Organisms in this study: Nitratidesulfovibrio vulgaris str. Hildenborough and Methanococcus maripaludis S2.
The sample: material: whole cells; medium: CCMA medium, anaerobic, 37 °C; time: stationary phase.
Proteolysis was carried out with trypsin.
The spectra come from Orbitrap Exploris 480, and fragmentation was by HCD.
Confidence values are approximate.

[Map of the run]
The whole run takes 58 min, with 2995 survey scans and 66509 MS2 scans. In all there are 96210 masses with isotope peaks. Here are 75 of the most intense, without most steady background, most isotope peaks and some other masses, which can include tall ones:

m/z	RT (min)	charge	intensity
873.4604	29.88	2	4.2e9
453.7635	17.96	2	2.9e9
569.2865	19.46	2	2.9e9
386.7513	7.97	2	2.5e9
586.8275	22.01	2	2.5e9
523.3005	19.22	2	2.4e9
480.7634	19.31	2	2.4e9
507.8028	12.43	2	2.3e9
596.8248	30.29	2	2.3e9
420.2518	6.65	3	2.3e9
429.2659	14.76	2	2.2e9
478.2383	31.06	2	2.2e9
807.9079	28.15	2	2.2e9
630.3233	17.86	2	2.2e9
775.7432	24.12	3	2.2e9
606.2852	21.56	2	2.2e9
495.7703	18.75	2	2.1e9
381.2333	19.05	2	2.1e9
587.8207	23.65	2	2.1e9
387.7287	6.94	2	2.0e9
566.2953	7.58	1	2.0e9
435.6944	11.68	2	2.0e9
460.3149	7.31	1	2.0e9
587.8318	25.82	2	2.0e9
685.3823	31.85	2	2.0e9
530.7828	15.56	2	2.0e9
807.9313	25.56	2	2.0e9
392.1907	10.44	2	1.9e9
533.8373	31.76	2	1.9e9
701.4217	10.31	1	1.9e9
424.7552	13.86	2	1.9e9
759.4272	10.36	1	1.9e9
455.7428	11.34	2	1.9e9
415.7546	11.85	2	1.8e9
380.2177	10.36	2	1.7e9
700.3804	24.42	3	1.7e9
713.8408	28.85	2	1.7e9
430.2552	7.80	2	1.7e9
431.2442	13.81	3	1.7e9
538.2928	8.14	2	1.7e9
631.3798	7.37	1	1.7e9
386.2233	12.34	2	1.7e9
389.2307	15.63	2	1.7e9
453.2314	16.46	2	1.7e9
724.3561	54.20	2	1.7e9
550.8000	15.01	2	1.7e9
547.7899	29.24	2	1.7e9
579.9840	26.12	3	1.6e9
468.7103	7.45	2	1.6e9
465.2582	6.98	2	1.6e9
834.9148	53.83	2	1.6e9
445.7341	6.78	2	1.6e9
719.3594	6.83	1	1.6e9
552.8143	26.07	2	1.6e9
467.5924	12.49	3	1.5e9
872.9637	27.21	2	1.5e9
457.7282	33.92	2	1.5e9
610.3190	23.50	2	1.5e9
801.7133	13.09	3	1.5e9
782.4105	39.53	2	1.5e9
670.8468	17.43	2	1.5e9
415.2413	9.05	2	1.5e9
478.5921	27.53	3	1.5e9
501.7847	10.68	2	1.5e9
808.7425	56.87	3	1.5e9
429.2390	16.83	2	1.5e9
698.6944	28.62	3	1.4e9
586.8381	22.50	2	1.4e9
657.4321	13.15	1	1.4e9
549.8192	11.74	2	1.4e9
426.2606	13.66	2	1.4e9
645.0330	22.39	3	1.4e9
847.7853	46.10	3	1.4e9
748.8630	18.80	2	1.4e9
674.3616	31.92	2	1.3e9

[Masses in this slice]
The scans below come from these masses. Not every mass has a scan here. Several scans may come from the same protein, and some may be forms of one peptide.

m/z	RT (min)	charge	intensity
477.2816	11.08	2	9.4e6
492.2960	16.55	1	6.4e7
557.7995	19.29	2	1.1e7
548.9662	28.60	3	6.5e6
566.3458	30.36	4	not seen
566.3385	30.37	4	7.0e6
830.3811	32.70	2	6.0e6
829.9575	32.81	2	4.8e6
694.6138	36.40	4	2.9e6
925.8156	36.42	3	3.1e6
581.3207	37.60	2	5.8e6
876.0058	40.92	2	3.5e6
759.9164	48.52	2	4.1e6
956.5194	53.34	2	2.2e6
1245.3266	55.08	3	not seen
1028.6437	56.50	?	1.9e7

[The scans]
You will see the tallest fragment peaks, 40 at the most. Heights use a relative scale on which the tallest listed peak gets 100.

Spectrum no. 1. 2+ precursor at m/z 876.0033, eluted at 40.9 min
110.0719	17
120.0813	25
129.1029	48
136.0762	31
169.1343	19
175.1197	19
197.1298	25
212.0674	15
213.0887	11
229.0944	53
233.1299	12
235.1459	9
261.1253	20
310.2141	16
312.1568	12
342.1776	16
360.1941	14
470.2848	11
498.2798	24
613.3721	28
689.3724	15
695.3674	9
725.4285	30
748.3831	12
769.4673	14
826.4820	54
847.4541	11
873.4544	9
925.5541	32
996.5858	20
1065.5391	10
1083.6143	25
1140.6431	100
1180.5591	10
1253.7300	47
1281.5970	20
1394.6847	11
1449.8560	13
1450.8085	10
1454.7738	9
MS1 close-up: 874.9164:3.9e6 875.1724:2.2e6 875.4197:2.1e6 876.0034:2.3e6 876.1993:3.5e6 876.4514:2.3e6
Shortlist:
#1 MGLPVIGSAVGGVPELVR [0.99]
Peaks accounted for: 175.1197 = y1 +R, 613.3721 = y5, 769.4673 = y7 +GV, 826.4820 = y8 +G, 925.5541 = y9 +V, 996.5858 = y10 +A, 1083.6143 = y11 +S, 1140.6431 = y12 +G, 1253.7300 = y13 +I, 1449.8560 = y15 +PV, 725.4285 = y15++, 498.2798 = b5, 470.2848 = a5, 169.1343 = internal PV-CO, 197.1298 = internal PV, 310.2141 = internal LPV

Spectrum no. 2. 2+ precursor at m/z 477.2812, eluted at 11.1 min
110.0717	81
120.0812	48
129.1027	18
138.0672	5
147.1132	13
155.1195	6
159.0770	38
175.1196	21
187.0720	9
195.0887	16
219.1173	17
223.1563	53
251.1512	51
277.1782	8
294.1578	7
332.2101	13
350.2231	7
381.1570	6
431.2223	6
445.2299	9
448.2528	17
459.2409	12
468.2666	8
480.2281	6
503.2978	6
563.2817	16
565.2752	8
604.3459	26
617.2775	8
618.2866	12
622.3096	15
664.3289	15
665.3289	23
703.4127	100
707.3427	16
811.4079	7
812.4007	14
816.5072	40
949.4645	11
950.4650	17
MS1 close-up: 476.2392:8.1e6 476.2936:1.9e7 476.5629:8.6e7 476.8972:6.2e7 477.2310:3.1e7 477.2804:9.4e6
Shortlist:
#1 HLVTTLNR [0.99]
Peaks accounted for: 175.1196 = y1 +R, 503.2978 = y4 +TLN, 604.3459 = y5 +T, 703.4127 = y6 +V, 816.5072 = y7 +L, 251.1512 = b2 +HL, 350.2231 = b3 +V, 294.1578 = y5-NH3++, 332.2101 = b3-H2O, 223.1563 = a2, 468.2666 = prec-H2O++, 110.0717 = imm(H)
Probably mixed in: DAGHVHFTDTTAR (3+), giving 187.0720 = b2, 381.1570 = b4, 448.2528 = y4, 563.2817 = y5, 664.3289 = y6

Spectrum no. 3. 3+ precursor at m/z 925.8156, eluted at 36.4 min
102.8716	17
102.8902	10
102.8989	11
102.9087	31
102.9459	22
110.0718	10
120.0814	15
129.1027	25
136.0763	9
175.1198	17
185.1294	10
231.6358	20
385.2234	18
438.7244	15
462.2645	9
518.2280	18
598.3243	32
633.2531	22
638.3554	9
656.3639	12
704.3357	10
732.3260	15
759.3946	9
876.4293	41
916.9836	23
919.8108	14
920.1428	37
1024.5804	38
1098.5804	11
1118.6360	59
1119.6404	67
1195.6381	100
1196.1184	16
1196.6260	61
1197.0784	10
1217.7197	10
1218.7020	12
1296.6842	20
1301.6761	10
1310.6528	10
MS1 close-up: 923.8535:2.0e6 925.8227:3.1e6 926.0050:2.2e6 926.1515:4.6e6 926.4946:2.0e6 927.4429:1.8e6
Shortlist:
#1 RLDALLAAAEPGVTGFSTEGLEDMRR [0.60]
Peaks accounted for: 175.1198 = y1 +R, 462.2645 = y3 +MR, 231.6358 = y3++, 876.4293 = y7, 438.7244 = y7++, 1196.1184 = y23++, 385.2234 = b3 +RLD, 1024.5804 = b10, 1301.6761 = y25-NH3++, 919.8108 = prec-H2O+++, 920.1428 = prec-NH3+++, 120.0814 = imm(F)
Probably mixed in: IALEQTPPELAADIVDR (2+), giving 185.1294 = b2, 656.3639 = b6, 1098.5804 = y10, 1195.6381 = y11, 1296.6842 = y12

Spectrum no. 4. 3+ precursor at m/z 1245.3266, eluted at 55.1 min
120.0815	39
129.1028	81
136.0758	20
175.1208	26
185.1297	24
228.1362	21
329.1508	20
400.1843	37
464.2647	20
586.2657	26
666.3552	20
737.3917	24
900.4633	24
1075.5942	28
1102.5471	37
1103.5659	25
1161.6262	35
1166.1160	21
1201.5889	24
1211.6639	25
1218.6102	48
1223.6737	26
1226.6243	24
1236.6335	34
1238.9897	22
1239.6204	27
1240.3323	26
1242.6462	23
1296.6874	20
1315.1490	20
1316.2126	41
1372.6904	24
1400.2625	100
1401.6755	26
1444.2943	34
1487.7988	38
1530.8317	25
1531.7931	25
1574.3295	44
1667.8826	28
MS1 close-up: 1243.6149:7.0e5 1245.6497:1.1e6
Shortlist:
#1 GAEAAWSSSSPAPLVFGFVGQNSPVKGADILIDAFAR isolated at M+1 [0.90]
Peaks accounted for: 175.1208 = y1 +R, 464.2647 = y4 +AFA, 1161.6262 = y11, 1316.2126 = y25++, 1400.2625 = y27++ +PA, 1530.8317 = y30++ +SSS, 1574.3295 = y31++ +S, 329.1508 = b4, 400.1843 = b5 +A, 586.2657 = b6 +W, 1315.1490 = b27++, 1238.9897 = prec-H2O+++, 120.0815 = imm(F)

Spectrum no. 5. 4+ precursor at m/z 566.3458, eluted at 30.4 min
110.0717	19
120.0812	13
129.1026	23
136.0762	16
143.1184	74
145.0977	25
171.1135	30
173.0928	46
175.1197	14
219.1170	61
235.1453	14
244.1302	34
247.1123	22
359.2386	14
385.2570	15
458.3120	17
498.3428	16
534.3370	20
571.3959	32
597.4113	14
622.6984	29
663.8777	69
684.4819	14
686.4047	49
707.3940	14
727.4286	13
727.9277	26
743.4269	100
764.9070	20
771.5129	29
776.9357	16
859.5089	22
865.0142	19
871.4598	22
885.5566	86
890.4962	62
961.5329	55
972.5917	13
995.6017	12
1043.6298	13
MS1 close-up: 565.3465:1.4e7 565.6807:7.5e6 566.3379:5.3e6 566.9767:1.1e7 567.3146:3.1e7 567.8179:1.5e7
Shortlist:
#1 AVLLHDGTLLRPEHLVLPIR [0.90]
Peaks accounted for: 175.1197 = y1 +R, 385.2570 = y3 +PI, 498.3428 = y4 +L, 597.4113 = y5 +V, 865.0142 = y15++, 622.6984 = y16+++ +H, 171.1135 = b2 +AV, 534.3370 = b5 +LLH, 776.9357 = b14++, 143.1184 = a2, 110.0717 = imm(H)
Probably mixed in: TAAFGPIAVMR (2+), giving 173.0928 = b2, 244.1302 = b3, 686.4047 = y6, 743.4269 = y7, 890.4962 = y8, 961.5329 = y9

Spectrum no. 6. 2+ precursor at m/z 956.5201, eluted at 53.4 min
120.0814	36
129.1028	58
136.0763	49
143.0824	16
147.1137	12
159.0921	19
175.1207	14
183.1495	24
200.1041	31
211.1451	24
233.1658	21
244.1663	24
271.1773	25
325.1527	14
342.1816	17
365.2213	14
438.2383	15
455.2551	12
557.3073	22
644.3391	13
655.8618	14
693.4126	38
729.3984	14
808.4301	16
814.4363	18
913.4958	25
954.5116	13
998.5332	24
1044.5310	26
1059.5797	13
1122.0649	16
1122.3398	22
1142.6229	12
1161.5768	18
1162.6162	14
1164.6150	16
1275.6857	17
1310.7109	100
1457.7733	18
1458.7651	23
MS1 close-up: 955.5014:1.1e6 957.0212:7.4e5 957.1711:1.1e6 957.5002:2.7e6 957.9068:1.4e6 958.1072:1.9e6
Shortlist:
#1 GNGLLFPAGDIDALAAALGR [0.90]
Peaks accounted for: 175.1207 = y1 +R, 1142.6229 = y12, 1310.7109 = y14 +PA, 655.8618 = y14++, 1457.7733 = y15 +F, 729.3984 = y15++, 342.1816 = b4, 455.2551 = b5 +L, 325.1527 = b4-NH3, 438.2383 = b5-NH3, 120.0814 = imm(F), 1458.7651 = y15 isotope

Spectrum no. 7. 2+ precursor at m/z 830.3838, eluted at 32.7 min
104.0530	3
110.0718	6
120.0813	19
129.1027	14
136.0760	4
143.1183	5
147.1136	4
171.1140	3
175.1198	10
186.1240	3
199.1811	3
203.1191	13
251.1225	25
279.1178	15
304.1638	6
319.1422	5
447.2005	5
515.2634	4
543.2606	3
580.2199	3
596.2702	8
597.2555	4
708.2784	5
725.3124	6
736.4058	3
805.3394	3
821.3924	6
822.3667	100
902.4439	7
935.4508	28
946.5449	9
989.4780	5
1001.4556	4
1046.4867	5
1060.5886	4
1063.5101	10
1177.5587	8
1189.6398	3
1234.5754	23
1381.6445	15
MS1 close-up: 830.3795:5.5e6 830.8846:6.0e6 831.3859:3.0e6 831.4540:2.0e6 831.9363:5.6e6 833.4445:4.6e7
Shortlist:
#1 FMFGNQLPEYEER [0.99]
Peaks accounted for: 175.1198 = y1 +R, 304.1638 = y2 +E, 596.2702 = y4 +YE, 822.3667 = y6 +PE, 1063.5101 = y8 +QL, 1177.5587 = y9 +N, 1234.5754 = y10 +G, 1381.6445 = y11 +F, 279.1178 = b2 +FM, 597.2555 = b5 +FGN, 725.3124 = b6 +Q, 935.4508 = b8 +LP, 805.3394 = y6-NH3, 580.2199 = b5-NH3, 708.2784 = b6-NH3, 1046.4867 = b9-H2O, 251.1225 = a2, 319.1422 = internal FGN, 447.2005 = internal FGNQ, 104.0530 = imm(M), 120.0813 = imm(F), 136.0760 = imm(Y)

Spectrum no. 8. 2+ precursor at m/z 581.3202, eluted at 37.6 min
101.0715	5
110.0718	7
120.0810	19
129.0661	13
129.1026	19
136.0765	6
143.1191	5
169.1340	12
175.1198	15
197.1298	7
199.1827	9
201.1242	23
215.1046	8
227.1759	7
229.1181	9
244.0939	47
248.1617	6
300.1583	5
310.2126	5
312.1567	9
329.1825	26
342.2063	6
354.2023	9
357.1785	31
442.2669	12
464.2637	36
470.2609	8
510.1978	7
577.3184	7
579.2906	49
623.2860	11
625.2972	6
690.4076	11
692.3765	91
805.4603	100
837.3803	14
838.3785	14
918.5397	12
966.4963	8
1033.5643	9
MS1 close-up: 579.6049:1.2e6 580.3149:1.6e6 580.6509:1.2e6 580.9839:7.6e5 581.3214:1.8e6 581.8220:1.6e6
Shortlist:
#1 GADILIDAFAR [0.99]
Peaks accounted for: 175.1198 = y1 +R, 464.2637 = y4 +AFA, 579.2906 = y5 +D, 692.3765 = y6 +I, 805.4603 = y7 +L, 918.5397 = y8 +I, 1033.5643 = y9 +D, 129.0661 = b2 +GA, 244.0939 = b3 +D, 357.1785 = b4 +I, 470.2609 = b5 +L, 101.0715 = a2, 329.1825 = a4, 442.2669 = a5, 199.1827 = internal IL-CO, 201.1242 = internal DI-CO, 227.1759 = internal IL, 229.1181 = internal DI, 300.1583 = internal ADI, 342.2063 = internal DIL, 120.0810 = imm(F)

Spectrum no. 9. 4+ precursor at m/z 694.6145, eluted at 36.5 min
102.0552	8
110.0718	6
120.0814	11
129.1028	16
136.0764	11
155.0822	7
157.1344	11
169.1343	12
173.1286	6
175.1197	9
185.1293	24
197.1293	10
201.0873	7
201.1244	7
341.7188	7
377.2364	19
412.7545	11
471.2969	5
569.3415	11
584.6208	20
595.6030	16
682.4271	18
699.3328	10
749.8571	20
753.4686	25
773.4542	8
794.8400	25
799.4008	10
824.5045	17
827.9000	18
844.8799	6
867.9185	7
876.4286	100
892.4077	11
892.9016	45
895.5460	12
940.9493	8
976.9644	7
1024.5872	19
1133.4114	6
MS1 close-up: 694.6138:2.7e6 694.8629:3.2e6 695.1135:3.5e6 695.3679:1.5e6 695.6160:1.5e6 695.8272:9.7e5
Shortlist:
#1 RLDALLAAAEPGVTGFSTEGLEDMRR [0.90]
Peaks accounted for: 175.1197 = y1 +R, 876.4286 = y7, 699.3328 = y12++, 749.8571 = y13++ +T, 799.4008 = y14++ +V, 827.9000 = y15++ +G, 584.6208 = y16+++ +P, 940.9493 = y17++ +E, 569.3415 = b5, 682.4271 = b6 +L, 341.7188 = b6++, 753.4686 = b7 +A, 377.2364 = b7++, 824.5045 = b8 +A, 412.7545 = b8++, 895.5460 = b9 +A, 1024.5872 = b10 +E, 867.9185 = y16-NH3++, 155.0822 = internal PG, 157.1344 = internal AL-CO, 173.1286 = internal VT-CO, 185.1293 = internal AL, 201.0873 = internal AE, 201.1244 = internal VT, 102.0552 = imm(E), 120.0814 = imm(F)

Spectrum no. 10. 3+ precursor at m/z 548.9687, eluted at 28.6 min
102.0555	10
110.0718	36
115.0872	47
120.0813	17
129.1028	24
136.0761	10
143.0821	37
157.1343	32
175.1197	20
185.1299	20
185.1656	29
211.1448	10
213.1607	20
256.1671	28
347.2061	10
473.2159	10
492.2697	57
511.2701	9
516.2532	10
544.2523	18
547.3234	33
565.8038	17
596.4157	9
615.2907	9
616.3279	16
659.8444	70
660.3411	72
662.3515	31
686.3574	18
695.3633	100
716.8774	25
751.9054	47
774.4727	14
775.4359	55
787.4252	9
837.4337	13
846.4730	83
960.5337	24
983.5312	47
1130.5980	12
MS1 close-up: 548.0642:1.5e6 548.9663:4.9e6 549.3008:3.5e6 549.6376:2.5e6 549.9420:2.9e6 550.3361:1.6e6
Shortlist:
#1 AALASTFHALDTVTAR [0.90]
Peaks accounted for: 175.1197 = y1 +R, 347.2061 = y3 +TA, 547.3234 = y5 +TV, 775.4359 = y7 +LD, 846.4730 = y8 +A, 1130.5980 = y10 +FH, 565.8038 = y10++, 616.3279 = y11++ +T, 659.8444 = y12++ +S, 695.3633 = y13++ +A, 751.9054 = y14++ +L, 787.4252 = y15++ +A, 143.0821 = b2 +AA, 256.1671 = b3 +L, 662.3515 = b7, 983.5312 = b10 +HAL, 492.2697 = b10++, 686.3574 = y13-H2O++, 115.0872 = a2, 157.1343 = internal AL-CO, 185.1299 = internal AL, 473.2159 = internal STFH, 110.0718 = imm(H), 120.0813 = imm(F), 660.3411 = y12++ isotope

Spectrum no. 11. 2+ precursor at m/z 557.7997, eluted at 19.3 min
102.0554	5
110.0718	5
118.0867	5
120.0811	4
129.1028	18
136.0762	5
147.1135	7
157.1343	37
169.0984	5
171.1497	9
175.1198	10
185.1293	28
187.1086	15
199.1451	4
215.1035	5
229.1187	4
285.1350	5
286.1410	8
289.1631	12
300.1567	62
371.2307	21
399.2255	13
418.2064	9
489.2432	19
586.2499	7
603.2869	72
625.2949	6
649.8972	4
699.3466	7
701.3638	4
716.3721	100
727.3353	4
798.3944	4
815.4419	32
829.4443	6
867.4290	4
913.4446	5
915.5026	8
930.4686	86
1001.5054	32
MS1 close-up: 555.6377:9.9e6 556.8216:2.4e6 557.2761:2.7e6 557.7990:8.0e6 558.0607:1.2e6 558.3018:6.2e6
Shortlist:
#1 LADVLNAENR [0.99]
Peaks accounted for: 175.1198 = y1 +R, 289.1631 = y2 +N, 418.2064 = y3 +E, 489.2432 = y4 +A, 603.2869 = y5 +N, 716.3721 = y6 +L, 815.4419 = y7 +V, 930.4686 = y8 +D, 1001.5054 = y9 +A, 185.1293 = b2 +LA, 300.1567 = b3 +D, 399.2255 = b4 +V, 699.3466 = y6-NH3, 913.4446 = y8-NH3, 157.1343 = a2, 371.2307 = a4, 187.1086 = internal DV-CO, 215.1035 = internal DV, 286.1410 = internal ADV, 102.0554 = imm(E)

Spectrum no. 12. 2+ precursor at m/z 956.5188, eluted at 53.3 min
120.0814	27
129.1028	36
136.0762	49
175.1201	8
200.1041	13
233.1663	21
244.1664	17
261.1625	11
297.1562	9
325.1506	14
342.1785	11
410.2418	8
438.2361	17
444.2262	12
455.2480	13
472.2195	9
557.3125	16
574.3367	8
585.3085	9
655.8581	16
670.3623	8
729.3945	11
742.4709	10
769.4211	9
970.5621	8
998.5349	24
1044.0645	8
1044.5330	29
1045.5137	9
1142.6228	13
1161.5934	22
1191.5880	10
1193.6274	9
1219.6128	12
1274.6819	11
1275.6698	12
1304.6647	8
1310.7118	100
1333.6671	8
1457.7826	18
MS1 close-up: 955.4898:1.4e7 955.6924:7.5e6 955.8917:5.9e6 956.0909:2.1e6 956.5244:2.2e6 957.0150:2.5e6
The same precursor as scan 6 and at about the same time. Recurring here: scan 6's b4, y1, y12, y14, y14++, y15 and y15++.
Shortlist:
#1 GNGLLFPAGDIDALAAALGR [0.90]
Peaks accounted for: 175.1201 = y1 +R, 1142.6228 = y12, 1310.7118 = y14 +PA, 655.8581 = y14++, 1457.7826 = y15 +F, 729.3945 = y15++, 342.1785 = b4, 325.1506 = b4-NH3, 438.2361 = b5-NH3, 585.3085 = b6-NH3, 120.0814 = imm(F)
Probably mixed in: KAQDGGIVSAAYIYGLESGLLDGVIIADKEDGFAAAPK (4+), giving 244.1664 = y2, 769.4211 = b8, 998.5349 = b11, 1161.5934 = b12, 1274.6819 = b13

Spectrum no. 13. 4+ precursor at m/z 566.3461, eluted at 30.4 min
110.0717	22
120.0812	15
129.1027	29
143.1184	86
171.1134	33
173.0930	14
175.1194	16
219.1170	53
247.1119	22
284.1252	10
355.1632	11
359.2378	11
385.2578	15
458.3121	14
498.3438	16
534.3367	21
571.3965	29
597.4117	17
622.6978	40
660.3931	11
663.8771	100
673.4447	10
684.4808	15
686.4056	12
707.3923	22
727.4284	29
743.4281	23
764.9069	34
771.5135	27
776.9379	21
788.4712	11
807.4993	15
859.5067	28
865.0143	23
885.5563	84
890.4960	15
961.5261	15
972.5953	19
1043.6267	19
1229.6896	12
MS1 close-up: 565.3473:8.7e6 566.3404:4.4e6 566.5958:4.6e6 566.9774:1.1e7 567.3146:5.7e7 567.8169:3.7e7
Same precursor as scan 5 and at about the same time. Shared peaks include scan 5's b2, b14++, y1, y3, y4, y5, y15++ and y16+++.
Shortlist:
#1 AVLLHDGTLLRPEHLVLPIR [0.99]
Peaks accounted for: 175.1194 = y1 +R, 385.2578 = y3 +PI, 498.3438 = y4 +L, 597.4117 = y5 +V, 807.4993 = y14++, 865.0143 = y15++ +D, 622.6978 = y16+++ +H, 660.3931 = y17+++ +L, 171.1134 = b2 +AV, 776.9379 = b14++, 143.1184 = a2, 110.0717 = imm(H)

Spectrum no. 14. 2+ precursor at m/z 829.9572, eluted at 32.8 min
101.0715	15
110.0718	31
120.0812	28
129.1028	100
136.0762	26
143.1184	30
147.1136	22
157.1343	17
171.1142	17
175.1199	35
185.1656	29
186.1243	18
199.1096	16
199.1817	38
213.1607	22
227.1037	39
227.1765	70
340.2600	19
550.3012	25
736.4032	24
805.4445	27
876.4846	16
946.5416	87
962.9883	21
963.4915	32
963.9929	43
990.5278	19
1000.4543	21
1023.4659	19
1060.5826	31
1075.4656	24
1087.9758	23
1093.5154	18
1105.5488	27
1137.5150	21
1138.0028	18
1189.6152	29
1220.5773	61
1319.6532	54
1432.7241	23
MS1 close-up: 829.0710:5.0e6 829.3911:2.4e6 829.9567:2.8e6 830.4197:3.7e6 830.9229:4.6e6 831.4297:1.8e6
Shortlist:
#1 ILIVDDNATSLESLR [0.99]
Peaks accounted for: 175.1199 = y1 +R, 805.4445 = y7, 876.4846 = y8 +A, 990.5278 = y9 +N, 1105.5488 = y10 +D, 1220.5773 = y11 +D, 1319.6532 = y12 +V, 1432.7241 = y13 +I, 227.1765 = b2 +IL, 340.2600 = b3 +I, 199.1817 = a2

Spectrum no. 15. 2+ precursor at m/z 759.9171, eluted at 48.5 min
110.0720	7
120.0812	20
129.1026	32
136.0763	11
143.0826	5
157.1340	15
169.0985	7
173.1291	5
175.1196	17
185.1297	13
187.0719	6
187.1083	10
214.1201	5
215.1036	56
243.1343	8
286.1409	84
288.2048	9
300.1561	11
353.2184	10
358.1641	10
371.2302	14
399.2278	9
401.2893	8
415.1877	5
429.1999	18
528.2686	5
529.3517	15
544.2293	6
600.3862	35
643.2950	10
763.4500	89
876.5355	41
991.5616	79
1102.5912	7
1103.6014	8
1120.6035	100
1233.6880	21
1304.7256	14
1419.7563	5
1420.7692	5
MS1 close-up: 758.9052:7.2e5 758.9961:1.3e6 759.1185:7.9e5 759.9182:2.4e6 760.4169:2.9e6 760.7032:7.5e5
Shortlist:
#1 VDALEDIYAQLLR [0.99]
Peaks accounted for: 175.1196 = y1 +R, 288.2048 = y2 +L, 401.2893 = y3 +L, 529.3517 = y4 +Q, 600.3862 = y5 +A, 763.4500 = y6 +Y, 876.5355 = y7 +I, 991.5616 = y8 +D, 1120.6035 = y9 +E, 1233.6880 = y10 +L, 1304.7256 = y11 +A, 1419.7563 = y12 +D, 215.1036 = b2 +VD, 286.1409 = b3 +A, 399.2278 = b4 +L, 528.2686 = b5 +E, 643.2950 = b6 +D, 1102.5912 = y9-H2O, 187.1083 = a2, 371.2302 = a4, 157.1340 = internal AL-CO, 185.1297 = internal AL, 187.0719 = internal DA, 243.1343 = internal LE, 300.1561 = internal DAL, 358.1641 = internal LED, 429.1999 = internal DALE, 136.0763 = imm(Y), 1103.6014 = y9-H2O isotope, 1420.7692 = y12 isotope

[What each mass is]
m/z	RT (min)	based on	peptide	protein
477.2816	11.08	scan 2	HLVTTLNR	Mce/MlaD domain-containing protein (Q72EG8)
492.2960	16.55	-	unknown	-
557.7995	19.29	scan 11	LADVLNAENR	Mce/MlaD domain-containing protein (Q72EG8)
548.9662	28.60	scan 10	AALASTFHALDTVTAR	Mce/MlaD domain-containing protein (Q72EG8)
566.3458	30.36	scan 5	AVLLHDGTLLRPEHLVLPIR	Sigma-54 dependent transcriptional regulator/response regulator (Q72E99)
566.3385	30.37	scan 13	AVLLHDGTLLRPEHLVLPIR	Sigma-54 dependent transcriptional regulator/response regulator (Q72E99)
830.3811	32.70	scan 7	FMFGNQLPEYEER	Mce/MlaD domain-containing protein (Q72EG8)
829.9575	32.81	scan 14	ILIVDDNATSLESLR	Sigma-54 dependent transcriptional regulator/response regulator (Q72E99)
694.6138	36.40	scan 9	RLDALLAAAEPGVTGFSTEGLEDMRR	Mce/MlaD domain-containing protein (Q72EG8)
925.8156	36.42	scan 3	RLDALLAAAEPGVTGFSTEGLEDMRR (uncertain)	Mce/MlaD domain-containing protein (Q72EG8), if the peptide is right
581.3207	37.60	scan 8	GADILIDAFAR	Glycosyl transferase, group 1 family protein (Q72D69)
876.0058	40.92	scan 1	MGLPVIGSAVGGVPELVR	Glycosyl transferase, group 1 family protein (Q72D69)
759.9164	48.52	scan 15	VDALEDIYAQLLR	Glycosyl transferase, group 1 family protein (Q72D69)
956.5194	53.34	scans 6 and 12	GNGLLFPAGDIDALAAALGR	Glycosyl transferase, group 1 family protein (Q72D69)
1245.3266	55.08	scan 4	GAEAAWSSSSPAPLVFGFVGQNSPVKGADILIDAFAR isolated at M+1	Glycosyl transferase, group 1 family protein (Q72D69)
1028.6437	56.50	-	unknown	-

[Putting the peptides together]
- Scans 1, 4, 6, 8, 12 and 15: 5 peptides of Glycosyl transferase, group 1 family protein (DVU_1060, Q72D69, Nitratidesulfovibrio vulgaris). These scans cover residues 178-214, 283-320 and 348-360 of its 367 residues.
- Scans 2, 7, 9, 10 and 11: 5 peptides of Mce/MlaD domain-containing protein (DVU_0610, Q72EG8, Nitratidesulfovibrio vulgaris). These scans cover residues 161-186, 243-268, 275-282 and 294-306 of its 306 residues. Scan 3 may belong here too.
- Scans 5, 13 and 14: 2 peptides of Sigma-54 dependent transcriptional regulator/response regulator (DVU_0679, Q72E99, Nitratidesulfovibrio vulgaris). These scans cover residues 3-17 and 394-413 of its 488 residues.